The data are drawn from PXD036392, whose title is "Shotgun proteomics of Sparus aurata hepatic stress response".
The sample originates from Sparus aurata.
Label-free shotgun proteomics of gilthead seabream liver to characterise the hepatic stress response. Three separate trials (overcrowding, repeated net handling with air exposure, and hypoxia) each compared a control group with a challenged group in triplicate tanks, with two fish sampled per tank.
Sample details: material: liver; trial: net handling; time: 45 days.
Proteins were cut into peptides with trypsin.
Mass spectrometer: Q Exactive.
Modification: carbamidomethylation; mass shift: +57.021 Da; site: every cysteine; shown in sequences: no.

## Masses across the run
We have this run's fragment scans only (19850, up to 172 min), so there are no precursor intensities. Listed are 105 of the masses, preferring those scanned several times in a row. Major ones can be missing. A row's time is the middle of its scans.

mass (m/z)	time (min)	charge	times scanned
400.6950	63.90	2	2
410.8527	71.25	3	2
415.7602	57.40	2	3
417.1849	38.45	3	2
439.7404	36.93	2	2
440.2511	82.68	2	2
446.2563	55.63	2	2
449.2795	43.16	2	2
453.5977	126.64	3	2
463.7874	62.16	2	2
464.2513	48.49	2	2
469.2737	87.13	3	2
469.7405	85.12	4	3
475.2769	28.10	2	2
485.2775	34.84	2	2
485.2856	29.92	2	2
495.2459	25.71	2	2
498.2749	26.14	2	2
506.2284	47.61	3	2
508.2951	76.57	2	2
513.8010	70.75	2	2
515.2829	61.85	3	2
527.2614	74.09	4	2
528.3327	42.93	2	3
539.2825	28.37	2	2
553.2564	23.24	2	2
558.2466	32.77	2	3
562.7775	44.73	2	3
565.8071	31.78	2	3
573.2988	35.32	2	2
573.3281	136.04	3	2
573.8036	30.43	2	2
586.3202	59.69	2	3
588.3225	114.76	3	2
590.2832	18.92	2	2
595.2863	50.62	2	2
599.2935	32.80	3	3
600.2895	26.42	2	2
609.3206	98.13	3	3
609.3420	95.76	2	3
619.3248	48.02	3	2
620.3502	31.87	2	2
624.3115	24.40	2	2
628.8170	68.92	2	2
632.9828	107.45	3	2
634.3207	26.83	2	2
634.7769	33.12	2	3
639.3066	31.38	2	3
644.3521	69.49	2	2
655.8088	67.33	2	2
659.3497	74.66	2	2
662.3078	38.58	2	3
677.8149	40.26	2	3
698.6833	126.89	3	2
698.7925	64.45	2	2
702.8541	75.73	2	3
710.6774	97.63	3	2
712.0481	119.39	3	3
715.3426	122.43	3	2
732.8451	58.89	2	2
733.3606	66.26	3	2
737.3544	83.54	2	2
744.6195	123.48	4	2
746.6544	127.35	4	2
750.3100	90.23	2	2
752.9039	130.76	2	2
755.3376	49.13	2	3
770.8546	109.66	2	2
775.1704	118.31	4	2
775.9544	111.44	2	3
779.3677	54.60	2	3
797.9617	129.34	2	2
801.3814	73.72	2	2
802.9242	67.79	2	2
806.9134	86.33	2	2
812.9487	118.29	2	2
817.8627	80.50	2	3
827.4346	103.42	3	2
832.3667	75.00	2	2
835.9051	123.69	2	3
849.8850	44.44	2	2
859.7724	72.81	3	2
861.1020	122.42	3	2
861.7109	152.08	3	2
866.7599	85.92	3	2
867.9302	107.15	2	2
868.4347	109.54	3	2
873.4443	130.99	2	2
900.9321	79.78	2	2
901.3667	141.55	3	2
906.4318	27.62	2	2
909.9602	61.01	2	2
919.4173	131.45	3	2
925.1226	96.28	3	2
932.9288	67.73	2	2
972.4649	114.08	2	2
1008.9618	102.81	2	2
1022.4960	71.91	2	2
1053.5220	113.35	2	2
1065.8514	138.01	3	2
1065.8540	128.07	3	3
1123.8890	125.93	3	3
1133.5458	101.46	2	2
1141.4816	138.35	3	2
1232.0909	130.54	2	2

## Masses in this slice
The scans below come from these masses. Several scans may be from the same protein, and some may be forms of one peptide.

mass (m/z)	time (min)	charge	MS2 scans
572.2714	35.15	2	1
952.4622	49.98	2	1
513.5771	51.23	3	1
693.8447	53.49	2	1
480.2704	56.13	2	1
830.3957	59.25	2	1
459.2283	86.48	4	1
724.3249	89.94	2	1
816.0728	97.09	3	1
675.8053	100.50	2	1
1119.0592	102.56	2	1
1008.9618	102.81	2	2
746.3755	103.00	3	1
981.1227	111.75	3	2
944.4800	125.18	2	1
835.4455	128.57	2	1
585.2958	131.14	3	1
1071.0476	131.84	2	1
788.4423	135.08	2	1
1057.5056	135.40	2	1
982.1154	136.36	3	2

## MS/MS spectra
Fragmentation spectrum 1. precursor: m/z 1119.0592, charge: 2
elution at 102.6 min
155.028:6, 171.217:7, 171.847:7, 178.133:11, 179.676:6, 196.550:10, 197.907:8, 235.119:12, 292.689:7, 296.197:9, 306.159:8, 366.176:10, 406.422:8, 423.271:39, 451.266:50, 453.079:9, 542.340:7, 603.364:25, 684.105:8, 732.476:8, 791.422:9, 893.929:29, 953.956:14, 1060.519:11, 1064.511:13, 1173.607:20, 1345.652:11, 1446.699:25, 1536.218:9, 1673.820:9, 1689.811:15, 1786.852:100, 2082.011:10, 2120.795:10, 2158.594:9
What it could be:
1) ITVHPGWTGDLGNGNDIAIMR - good
Matched peaks: int HP = 235.12, b3-H2O+ = 296.20, y2+ = 306.16, a4+ = 423.27, b4+ = 451.27, y5+ = 603.36, b7+ = 791.42, y17++ = 893.93, y10+ = 1060.52, b10+ = 1064.51, y11+ = 1173.61, y13+ = 1345.65, y14+ = 1446.70, y16+ = 1689.81, y17+ = 1786.85

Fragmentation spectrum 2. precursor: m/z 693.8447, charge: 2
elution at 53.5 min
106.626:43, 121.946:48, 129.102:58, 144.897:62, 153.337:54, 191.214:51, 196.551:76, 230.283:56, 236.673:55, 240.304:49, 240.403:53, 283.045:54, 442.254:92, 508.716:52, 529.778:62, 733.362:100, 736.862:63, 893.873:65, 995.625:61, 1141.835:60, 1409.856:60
What it could be:
1) KHQYPEGDVWK - tentative
Matched peaks: y1-H2O+ = 129.10, y6+ = 733.36

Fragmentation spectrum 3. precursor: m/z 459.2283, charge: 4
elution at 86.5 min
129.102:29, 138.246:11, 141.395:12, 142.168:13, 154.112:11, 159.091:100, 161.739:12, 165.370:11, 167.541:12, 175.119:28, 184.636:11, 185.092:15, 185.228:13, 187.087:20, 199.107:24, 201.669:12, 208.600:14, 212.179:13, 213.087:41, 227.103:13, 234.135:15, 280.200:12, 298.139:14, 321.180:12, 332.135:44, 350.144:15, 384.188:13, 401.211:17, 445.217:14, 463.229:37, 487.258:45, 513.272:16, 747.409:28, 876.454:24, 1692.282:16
What it could be:
1) HPDLWPDPEAFKPER - firm
Matched peaks: immonium W = 159.09, y1+ = 175.12, int PD-CO = 185.09, int PE-CO = 199.11, int PD = 213.09, int PE = 227.10, int PEA = 298.14, b3-H2O+ = 332.14, b3+ = 350.14, y3-NH3+ = 384.19, y3+ = 401.21, b4-H2O+ = 445.22, b4+ = 463.23, y8++ = 487.26, y6+ = 747.41, y7+ = 876.45

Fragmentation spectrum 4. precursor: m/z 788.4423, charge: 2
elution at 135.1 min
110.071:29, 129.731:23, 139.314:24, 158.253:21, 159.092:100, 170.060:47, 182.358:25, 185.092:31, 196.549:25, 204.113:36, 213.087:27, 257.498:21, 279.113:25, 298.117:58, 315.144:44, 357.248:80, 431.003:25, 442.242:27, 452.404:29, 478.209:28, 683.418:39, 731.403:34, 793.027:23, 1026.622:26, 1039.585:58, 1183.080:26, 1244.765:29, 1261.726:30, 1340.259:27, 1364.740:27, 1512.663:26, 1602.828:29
What it could be:
1) WQYITLVESVPLK - good
Matched peaks: immonium W = 159.09, b2-NH3+ = 298.12, b2+ = 315.14, y3+ = 357.25, b3+ = 478.21, y11+ = 1261.73

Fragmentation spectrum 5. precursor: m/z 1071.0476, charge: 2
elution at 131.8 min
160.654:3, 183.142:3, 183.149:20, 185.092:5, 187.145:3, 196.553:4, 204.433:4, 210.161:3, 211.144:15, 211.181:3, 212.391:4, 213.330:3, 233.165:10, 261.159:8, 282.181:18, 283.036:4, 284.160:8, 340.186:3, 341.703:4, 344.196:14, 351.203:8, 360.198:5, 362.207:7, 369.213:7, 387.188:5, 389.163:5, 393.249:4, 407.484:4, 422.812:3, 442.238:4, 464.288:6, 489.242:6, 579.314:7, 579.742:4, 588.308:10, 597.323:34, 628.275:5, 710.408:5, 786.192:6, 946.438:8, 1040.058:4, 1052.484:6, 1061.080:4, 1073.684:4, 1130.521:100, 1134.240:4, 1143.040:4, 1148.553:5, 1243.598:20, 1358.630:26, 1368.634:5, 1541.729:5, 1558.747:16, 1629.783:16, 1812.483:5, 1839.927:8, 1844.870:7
What it could be:
1) TTVPIASIDIPSGWDVEQGR - firm
Matched peaks: int PI-CO = 183.15, b2-H2O+ = 185.09, int PI = 211.14, int PIA = 282.18, b3-H2O+ = 284.16, y3+ = 360.20, int PIAS = 369.21, int ASID = 387.19, y4+ = 489.24, y5+ = 588.31, int PIASID = 597.32, y8+ = 946.44, y10+ = 1130.52, y11+ = 1243.60, y12+ = 1358.63, y14-NH3+ = 1541.73, y14+ = 1558.75, y15+ = 1629.78, y17+ = 1839.93

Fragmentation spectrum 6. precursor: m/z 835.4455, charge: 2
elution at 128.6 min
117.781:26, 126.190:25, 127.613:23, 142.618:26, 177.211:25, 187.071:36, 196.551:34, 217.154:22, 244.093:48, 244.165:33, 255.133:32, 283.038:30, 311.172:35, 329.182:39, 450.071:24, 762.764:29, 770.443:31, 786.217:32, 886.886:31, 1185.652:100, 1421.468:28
What it could be:
1) ADGLQPDMLISLTAPK - good
Matched peaks: b2+ = 187.07, b3+ = 244.09, y2+ = 244.17, y11+ = 1185.65

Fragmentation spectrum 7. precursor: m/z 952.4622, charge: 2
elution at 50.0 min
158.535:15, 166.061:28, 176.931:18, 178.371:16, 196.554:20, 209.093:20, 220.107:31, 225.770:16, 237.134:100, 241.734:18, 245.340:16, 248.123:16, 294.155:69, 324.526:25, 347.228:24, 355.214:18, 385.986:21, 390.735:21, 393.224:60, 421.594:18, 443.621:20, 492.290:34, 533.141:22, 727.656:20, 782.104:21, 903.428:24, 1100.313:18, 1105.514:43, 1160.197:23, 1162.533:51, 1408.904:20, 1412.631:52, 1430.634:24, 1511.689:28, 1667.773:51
What it could be:
1) VHGVVSYGPAGMCNQVTK - good
Matched peaks: b2+ = 237.13, b3+ = 294.16, y3+ = 347.23, b4+ = 393.22, b5+ = 492.29, y10+ = 1105.51, y11+ = 1162.53, y13+ = 1412.63, y14+ = 1511.69, y16+ = 1667.77

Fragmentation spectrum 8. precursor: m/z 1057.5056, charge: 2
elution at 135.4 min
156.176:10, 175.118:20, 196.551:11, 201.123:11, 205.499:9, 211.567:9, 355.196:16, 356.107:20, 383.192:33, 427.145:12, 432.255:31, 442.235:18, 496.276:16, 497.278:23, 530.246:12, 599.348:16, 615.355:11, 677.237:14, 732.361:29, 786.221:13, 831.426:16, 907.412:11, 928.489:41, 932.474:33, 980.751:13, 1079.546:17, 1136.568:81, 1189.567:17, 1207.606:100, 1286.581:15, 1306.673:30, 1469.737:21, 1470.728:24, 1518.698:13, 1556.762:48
What it could be:
1) EEDALSYVAGFTVANDVSAR - firm
Matched peaks: y1+ = 175.12, int LS = 201.12, b3-H2O+ = 356.11, b4-H2O+ = 427.15, y4+ = 432.26, y7+ = 732.36, y8+ = 831.43, y9+ = 932.47, y10+ = 1079.55, y11+ = 1136.57, y12+ = 1207.61, y13+ = 1306.67, y14+ = 1469.74, y14+ M+1 = 1470.73, y15+ = 1556.76

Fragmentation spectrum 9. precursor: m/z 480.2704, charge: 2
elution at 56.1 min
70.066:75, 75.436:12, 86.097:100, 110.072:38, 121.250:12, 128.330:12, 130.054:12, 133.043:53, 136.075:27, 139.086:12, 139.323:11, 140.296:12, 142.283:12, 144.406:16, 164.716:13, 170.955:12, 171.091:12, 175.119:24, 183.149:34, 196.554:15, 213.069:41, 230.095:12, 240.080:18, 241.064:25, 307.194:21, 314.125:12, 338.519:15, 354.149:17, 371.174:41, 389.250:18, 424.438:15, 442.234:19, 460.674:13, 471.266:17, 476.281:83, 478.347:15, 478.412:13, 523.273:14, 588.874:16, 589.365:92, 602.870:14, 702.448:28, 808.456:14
What it could be:
1) CPIISITR - firm
Matched peaks: immonium P = 70.07, immonium L/I = 86.10, a1+ = 133.04, y1+ = 175.12, a2+ = 230.10, b2-H2O+ = 240.08, b3+ = 371.17, y3+ = 389.25, precursor-H2O++ = 471.27, y4+ = 476.28, y5+ = 589.37, y6+ = 702.45

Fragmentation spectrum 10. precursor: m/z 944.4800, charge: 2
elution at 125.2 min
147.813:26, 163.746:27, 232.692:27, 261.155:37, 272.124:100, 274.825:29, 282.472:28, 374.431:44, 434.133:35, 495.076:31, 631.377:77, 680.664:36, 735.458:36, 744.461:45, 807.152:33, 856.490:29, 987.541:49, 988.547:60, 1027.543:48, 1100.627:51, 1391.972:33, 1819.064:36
What it could be:
1) GDVVECQIDQLGSIINK - good
Matched peaks: y2+ = 261.16, b3+ = 272.12, y6+ = 631.38, y7+ = 744.46, y9+ = 987.54, y9+ M+1 = 988.55, y10+ = 1100.63

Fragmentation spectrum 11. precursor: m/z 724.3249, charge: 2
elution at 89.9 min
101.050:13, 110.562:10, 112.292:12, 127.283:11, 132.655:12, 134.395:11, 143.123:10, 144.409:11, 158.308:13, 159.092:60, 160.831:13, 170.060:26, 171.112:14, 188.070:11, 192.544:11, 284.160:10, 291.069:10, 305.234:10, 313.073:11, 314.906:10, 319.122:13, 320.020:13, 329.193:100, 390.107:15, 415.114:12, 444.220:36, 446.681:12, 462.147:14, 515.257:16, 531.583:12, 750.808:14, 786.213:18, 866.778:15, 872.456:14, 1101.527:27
What it could be:
1) WCDNFPIAN[Deamidated]GPR - firm
Matched peaks: immonium W = 159.09, a2+ = 319.12, y3+ = 329.19, int CDN = 390.11, y4+ = 444.22, b3+ = 462.15, y5+ = 515.26, y8+ = 872.46, y10+ = 1101.53

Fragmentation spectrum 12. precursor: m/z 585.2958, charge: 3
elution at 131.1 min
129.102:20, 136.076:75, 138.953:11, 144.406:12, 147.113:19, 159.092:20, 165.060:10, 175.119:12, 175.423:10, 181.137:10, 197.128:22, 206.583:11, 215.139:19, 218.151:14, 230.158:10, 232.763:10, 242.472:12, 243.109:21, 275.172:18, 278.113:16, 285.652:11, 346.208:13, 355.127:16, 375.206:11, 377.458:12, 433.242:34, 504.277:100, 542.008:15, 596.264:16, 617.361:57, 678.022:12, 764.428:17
What it could be:
1) EINQEVYNFLASAGAK - firm
Matched peaks: y1-H2O+ = 129.10, immonium Y = 136.08, y1+ = 147.11, a2+ = 215.14, y2+ = 218.15, int NQ = 243.11, y3+ = 275.17, int YN = 278.11, y4+ = 346.21, y5+ = 433.24, y6+ = 504.28, b5-H2O+ = 596.26, y7+ = 617.36, y8+ = 764.43

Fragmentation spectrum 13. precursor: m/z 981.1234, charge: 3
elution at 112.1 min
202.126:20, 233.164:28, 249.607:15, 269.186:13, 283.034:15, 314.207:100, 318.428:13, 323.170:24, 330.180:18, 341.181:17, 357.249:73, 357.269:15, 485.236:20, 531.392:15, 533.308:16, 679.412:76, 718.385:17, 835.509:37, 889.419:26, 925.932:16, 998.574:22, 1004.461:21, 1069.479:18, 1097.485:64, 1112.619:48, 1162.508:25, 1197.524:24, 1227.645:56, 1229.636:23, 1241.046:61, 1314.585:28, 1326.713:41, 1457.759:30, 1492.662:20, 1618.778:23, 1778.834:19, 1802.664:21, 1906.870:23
What it could be:
1) SLLFSAEGETECCMVDNYRPPQPLK - firm
Matched peaks: b3+ = 314.21, int PPQ = 323.17, y3+ = 357.25, int PPQPL = 533.31, y6+ = 679.41, y7+ = 835.51, y14++ = 889.42, y8+ = 998.57, y16++ = 1004.46, y18++ = 1097.49, y9+ = 1112.62, y20++ = 1197.52, y10+ = 1227.65, y21++ = 1241.05, y22++ = 1314.59, y11+ = 1326.71, y12+ = 1457.76, y15+ = 1906.87

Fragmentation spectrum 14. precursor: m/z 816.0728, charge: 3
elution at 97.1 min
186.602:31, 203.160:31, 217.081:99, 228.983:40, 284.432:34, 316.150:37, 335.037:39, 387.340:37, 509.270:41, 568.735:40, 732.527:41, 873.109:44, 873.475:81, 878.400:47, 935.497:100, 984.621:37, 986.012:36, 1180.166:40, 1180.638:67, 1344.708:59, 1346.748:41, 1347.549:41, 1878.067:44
What it could be:
1) SEVCTPGGTTIYGLHTLEQGGLR - good
Matched peaks: b2+ = 217.08, b3+ = 316.15, y8+ = 873.48, y18++ = 935.50, y19++ = 986.01, y11+ = 1180.64

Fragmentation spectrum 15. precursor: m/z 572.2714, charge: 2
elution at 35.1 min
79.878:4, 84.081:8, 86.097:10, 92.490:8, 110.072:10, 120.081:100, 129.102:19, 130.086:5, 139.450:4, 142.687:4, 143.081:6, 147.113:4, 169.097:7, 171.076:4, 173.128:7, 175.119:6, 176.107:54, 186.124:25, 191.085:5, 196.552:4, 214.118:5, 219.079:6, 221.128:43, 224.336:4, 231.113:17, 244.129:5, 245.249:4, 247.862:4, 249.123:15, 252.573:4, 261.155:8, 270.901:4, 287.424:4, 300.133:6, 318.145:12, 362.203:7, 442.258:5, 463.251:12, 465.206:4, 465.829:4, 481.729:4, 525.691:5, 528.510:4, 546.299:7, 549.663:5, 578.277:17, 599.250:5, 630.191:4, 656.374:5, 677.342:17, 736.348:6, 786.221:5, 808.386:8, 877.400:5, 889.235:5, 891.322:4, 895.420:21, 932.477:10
What it could be:
1) FTSMVDTTNK - firm
Matched peaks: immonium K-NH3 = 84.08, immonium F = 120.08, y1-H2O+ = 129.10, y1-NH3+ = 130.09, y1+ = 147.11, int SM-CO = 191.09, int SM = 219.08, a2+ = 221.13, b2-H2O+ = 231.11, y2-NH3+ = 244.13, b2+ = 249.12, y2+ = 261.16, b3-H2O+ = 318.15, y3+ = 362.20, y4+ = 463.25, y5+ = 578.28, y6+ = 677.34, y7+ = 808.39, y8-H2O+ = 877.40, y8+ = 895.42

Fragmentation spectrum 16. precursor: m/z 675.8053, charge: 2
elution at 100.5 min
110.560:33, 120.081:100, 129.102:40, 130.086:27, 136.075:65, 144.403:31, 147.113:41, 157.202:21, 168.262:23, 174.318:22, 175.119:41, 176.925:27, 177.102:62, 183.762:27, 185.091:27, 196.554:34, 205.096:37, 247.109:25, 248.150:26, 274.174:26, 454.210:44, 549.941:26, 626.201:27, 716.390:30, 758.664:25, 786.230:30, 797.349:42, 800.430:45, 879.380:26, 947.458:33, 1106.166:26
What it could be:
1) GFTTFDEVCFK - good
Matched peaks: immonium F = 120.08, y1-H2O+ = 129.10, y1-NH3+ = 130.09, y1+ = 147.11, a2+ = 177.10, b2+ = 205.10, y3+ = 454.21, y6+ = 797.35, b8-H2O+ = 879.38

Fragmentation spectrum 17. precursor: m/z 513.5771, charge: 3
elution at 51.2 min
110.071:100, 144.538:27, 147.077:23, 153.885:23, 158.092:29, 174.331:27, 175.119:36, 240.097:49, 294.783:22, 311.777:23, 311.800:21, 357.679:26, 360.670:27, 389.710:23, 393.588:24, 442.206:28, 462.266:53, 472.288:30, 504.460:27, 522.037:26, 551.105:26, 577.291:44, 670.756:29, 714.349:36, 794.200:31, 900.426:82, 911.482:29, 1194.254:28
What it could be:
1) EQIMHWHDSLSR - good
Matched peaks: immonium H = 110.07, y1-NH3+ = 158.09, y1+ = 175.12, b2-H2O+ = 240.10, y6++ = 357.68, y7-NH3++ = 442.21, y4+ = 462.27, y5+ = 577.29, y6+ = 714.35, y7+ = 900.43

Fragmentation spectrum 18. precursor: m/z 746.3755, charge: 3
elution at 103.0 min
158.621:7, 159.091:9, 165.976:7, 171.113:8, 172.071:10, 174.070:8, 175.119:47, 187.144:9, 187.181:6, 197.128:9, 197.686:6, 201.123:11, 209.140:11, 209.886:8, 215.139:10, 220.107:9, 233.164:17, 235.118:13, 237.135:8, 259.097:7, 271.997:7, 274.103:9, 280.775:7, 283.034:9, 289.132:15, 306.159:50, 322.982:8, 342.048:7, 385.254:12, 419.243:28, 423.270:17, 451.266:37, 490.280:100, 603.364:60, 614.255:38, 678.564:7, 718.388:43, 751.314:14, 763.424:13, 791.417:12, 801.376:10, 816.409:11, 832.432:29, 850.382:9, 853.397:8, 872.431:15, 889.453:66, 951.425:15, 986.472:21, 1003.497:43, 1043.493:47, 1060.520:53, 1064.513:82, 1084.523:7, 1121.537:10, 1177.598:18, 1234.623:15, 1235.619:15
The same neutral mass as scan 1, in a different charge state and at about the same time. The peaks in common include that scan's b4+, b7+, b10+, y2+, y5+ and y10+.
What it could be:
1) ITVHPGWTGDLGNGNDIAIMR - firm
Matched peaks: immonium W = 159.09, int LG = 171.11, int GN = 172.07, y1+ = 175.12, a2+ = 187.14, b2-H2O+ = 197.13, int TV = 201.12, int VH-CO = 209.14, b2+ = 215.14, int HP = 235.12, int VH = 237.14, int TGD = 274.10, y2-NH3+ = 289.13, y2+ = 306.16, y3+ = 419.24, a4+ = 423.27, b4+ = 451.27, y4+ = 490.28, y5+ = 603.36, int PGWTGD = 614.26, y6+ = 718.39, a7+ = 763.42, b7+ = 791.42, y7+ = 832.43, y8-NH3+ = 872.43, y8+ = 889.45, y9-NH3+ = 986.47, y9+ = 1003.50, y10-NH3+ = 1043.49, y10+ = 1060.52, b10+ = 1064.51, b11+ = 1177.60, b12+ = 1234.62, b12+ M+1 = 1235.62

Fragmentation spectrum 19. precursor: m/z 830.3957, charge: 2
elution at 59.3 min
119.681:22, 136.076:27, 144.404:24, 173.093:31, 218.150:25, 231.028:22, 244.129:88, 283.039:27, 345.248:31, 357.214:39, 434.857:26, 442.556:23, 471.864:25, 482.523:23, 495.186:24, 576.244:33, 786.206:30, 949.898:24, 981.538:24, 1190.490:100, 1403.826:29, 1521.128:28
What it could be:
1) TAAILPNGVSCPDGCK - good
Matched peaks: b2+ = 173.09, b3+ = 244.13, b4+ = 357.21, y5+ = 576.24, y11+ = 1190.49

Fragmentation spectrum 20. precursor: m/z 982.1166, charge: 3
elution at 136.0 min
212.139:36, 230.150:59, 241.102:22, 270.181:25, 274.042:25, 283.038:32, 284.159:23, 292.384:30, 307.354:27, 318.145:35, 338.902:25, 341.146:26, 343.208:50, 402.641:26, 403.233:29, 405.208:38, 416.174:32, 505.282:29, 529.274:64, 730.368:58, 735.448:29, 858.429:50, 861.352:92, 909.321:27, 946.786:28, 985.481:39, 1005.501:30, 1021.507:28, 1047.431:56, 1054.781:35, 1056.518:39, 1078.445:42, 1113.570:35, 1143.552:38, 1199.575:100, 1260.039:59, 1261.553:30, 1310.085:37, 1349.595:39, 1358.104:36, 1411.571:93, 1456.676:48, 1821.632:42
What it could be:
1) TKPVSYLFDMTHLSNYWGCDGEPAR - good
Matched peaks: b2-H2O+ = 212.14, b2+ = 230.15, int PVS = 284.16, y3+ = 343.21, y5+ = 529.27, y8+ = 861.35, y9+ = 1047.43, y18++ = 1078.45, y21++ = 1260.04, y23-NH3++ = 1349.60, y23++ = 1358.10, y12+ = 1411.57

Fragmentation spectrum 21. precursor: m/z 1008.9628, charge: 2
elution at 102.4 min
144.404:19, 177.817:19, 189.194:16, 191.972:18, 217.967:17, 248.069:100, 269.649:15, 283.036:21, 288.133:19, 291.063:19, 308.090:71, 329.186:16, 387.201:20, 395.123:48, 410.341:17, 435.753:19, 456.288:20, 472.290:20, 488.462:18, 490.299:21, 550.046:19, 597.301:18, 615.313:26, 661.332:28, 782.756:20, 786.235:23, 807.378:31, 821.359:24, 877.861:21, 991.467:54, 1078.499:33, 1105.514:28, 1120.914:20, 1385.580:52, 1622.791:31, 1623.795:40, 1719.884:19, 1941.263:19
What it could be:
1) VGFTLNPSPHELCAVSCE - tentative
Matched peaks: y2+ = 308.09, b4-H2O+ = 387.20, y3+ = 395.12, b6-NH3+ = 615.31, int PSPHEL = 661.33, y12+ = 1385.58, b15+ = 1622.79, b15+ M+1 = 1623.80

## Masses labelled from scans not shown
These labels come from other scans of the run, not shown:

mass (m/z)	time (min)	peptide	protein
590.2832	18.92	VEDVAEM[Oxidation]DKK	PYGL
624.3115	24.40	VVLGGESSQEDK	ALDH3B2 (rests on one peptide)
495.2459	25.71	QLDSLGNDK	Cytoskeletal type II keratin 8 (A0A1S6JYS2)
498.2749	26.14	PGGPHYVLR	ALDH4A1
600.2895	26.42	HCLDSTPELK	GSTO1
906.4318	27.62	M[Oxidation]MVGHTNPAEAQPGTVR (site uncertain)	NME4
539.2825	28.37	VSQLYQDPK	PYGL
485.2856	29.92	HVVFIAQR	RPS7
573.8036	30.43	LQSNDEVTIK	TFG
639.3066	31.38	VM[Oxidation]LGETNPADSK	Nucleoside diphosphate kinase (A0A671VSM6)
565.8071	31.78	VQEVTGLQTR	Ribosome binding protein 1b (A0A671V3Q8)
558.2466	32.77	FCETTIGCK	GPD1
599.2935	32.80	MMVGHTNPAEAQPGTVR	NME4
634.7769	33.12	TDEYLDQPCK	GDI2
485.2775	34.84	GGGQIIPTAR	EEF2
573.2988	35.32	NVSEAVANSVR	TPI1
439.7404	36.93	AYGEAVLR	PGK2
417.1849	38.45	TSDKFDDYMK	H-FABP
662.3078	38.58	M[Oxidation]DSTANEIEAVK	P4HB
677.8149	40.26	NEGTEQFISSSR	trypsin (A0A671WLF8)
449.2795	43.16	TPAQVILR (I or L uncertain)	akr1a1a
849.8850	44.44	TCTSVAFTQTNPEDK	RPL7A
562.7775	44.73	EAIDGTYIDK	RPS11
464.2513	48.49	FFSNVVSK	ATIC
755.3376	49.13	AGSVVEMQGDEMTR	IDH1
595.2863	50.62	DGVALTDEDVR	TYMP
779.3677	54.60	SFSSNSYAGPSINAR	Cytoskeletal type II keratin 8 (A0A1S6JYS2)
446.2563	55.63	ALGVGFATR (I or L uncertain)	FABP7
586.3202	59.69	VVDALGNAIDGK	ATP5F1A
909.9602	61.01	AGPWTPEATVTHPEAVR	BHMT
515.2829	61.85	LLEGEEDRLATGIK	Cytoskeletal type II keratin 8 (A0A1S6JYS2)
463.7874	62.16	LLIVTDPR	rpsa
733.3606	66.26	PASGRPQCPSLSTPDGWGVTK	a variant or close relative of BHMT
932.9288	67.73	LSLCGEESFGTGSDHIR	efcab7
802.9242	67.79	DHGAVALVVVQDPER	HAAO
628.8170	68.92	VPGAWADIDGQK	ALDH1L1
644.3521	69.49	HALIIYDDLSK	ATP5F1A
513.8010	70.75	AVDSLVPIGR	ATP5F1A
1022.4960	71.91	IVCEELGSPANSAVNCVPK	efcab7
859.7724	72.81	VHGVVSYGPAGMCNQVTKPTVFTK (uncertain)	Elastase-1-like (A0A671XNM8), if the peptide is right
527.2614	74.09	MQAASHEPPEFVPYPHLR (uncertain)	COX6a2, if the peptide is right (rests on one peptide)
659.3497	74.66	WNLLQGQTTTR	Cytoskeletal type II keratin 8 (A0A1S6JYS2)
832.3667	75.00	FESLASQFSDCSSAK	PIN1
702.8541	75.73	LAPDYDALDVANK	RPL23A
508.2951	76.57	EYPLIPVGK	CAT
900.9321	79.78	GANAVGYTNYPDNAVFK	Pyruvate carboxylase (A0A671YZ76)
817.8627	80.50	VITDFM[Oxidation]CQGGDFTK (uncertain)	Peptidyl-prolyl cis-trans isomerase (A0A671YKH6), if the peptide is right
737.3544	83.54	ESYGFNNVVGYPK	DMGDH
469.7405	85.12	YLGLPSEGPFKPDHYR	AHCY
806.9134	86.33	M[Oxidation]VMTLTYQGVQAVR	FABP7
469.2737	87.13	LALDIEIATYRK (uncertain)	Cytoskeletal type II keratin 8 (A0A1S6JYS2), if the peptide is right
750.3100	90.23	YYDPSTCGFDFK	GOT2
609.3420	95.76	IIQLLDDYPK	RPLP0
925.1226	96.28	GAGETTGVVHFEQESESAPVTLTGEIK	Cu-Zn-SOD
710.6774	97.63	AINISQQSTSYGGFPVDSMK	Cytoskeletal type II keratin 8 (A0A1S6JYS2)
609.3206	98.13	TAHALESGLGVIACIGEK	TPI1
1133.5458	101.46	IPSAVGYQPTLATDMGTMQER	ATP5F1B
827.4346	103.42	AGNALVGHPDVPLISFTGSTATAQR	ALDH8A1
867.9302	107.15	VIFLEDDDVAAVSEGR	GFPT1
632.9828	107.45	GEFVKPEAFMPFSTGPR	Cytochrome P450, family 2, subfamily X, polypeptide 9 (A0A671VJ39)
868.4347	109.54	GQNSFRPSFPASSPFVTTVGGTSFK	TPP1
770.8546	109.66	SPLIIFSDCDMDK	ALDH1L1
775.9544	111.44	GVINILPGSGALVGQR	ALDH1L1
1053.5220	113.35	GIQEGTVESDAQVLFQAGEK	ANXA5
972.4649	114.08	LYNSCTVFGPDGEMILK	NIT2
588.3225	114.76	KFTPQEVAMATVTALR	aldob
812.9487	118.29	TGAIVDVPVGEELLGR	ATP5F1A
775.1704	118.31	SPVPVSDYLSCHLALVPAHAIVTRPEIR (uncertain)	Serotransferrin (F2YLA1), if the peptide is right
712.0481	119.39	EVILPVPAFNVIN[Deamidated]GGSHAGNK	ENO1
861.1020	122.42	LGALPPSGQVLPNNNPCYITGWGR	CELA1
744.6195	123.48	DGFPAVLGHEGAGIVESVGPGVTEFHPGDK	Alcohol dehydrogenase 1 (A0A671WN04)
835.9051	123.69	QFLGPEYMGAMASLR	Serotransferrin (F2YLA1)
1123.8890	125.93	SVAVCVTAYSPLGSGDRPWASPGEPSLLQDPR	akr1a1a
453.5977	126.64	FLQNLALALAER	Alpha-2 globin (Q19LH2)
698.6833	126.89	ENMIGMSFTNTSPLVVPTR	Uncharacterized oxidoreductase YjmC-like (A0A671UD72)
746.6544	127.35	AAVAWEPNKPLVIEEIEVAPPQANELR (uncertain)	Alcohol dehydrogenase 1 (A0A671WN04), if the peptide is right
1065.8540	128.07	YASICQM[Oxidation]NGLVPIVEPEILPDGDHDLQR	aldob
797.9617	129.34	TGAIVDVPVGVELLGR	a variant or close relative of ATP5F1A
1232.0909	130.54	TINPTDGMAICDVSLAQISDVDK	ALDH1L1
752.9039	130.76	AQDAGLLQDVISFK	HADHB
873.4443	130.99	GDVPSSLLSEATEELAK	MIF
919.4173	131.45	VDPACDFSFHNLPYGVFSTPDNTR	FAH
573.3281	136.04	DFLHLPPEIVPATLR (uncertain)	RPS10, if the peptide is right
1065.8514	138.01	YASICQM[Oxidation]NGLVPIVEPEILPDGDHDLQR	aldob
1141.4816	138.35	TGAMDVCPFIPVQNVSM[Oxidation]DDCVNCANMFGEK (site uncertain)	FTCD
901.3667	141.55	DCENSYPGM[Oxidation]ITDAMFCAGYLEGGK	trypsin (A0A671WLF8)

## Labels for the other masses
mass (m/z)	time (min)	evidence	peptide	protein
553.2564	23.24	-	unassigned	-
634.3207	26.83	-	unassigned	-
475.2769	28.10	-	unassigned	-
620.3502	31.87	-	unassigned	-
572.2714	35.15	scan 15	FTSMVDTTNK	Uncharacterized protein (A0A671X3S2)
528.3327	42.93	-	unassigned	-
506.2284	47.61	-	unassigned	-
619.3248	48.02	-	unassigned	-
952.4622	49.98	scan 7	VHGVVSYGPAGMCNQVTK	Elastase-1-like (A0A671XNM8)
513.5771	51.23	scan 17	EQIMHWHDSLSR	SERPINA4
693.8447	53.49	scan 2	KHQYPEGDVWK (uncertain)	ENOSF1, if the peptide is right
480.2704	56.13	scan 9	CPIISITR	PKLR
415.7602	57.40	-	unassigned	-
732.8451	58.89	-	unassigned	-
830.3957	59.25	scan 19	TAAILPNGVSCPDGCK	hdac10
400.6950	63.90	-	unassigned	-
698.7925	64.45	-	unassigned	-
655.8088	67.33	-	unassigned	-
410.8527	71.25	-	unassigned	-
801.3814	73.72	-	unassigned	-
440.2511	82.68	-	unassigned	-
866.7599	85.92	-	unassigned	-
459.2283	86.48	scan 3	HPDLWPDPEAFKPER	Cytochrome P450 3A (A0A671TVE8)
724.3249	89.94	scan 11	WCDNFPIAN[Deamidated]GPR	Carbonic anhydrase (A0A671WE83)
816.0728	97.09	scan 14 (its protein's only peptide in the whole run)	SEVCTPGGTTIYGLHTLEQGGLR	PYCR3 (rests on one peptide)
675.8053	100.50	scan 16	GFTTFDEVCFK	a variant or close relative of Cytochrome P450 3A (A0A671TVE8)
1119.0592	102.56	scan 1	ITVHPGWTGDLGNGNDIAIMR	Elastase-1-like (A0A671XNM8)
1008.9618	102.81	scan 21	VGFTLNPSPHELCAVSCE (uncertain)	Uncharacterized protein (A0A671X3S2), if the peptide is right
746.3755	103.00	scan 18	ITVHPGWTGDLGNGNDIAIMR	Elastase-1-like (A0A671XNM8)
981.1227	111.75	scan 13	SLLFSAEGETECCMVDNYRPPQPLK	Carbonic anhydrase (A0A671WE83)
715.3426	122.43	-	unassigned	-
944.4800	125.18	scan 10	GDVVECQIDQLGSIINK	FAHD2A
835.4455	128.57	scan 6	ADGLQPDMLISLTAPK	NAXE
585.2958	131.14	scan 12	EINQEVYNFLASAGAK	ACO2
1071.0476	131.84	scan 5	TTVPIASIDIPSGWDVEQGR	NAXE
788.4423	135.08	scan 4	WQYITLVESVPLK	CZIB
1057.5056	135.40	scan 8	EEDALSYVAGFTVANDVSAR	FAHD2A
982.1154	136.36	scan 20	TKPVSYLFDMTHLSNYWGCDGEPAR	AGXT
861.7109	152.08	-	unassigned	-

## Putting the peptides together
- Scans 1, 7 and 18: 2 peptides of Elastase-1-like (LOC115570425, A0A671XNM8). These scans cover residues 120-140 and 244-261 of its 279 residues.
- Scans 3 and 16: 2 peptides of Cytochrome P450 3A (LOC115579252, A0A671TVE8) or of its close relatives.
- Scans 5 and 6: 2 peptides of NAD(P)H-hydrate epimerase (NAXE, A0A671Z005). These scans cover residues 206-241 of its 283 residues.
- Scans 8 and 10: 2 peptides of Fumarylacetoacetate hydrolase domain containing 2A (FAHD2A, A0A671U587). These scans cover residues 201-220 and 322-338 of its 340 residues.
- Scans 11 and 13: 2 peptides of Carbonic anhydrase (LOC115570135, A0A671WE83). These scans cover residues 17-28 and 228-252 of its 261 residues.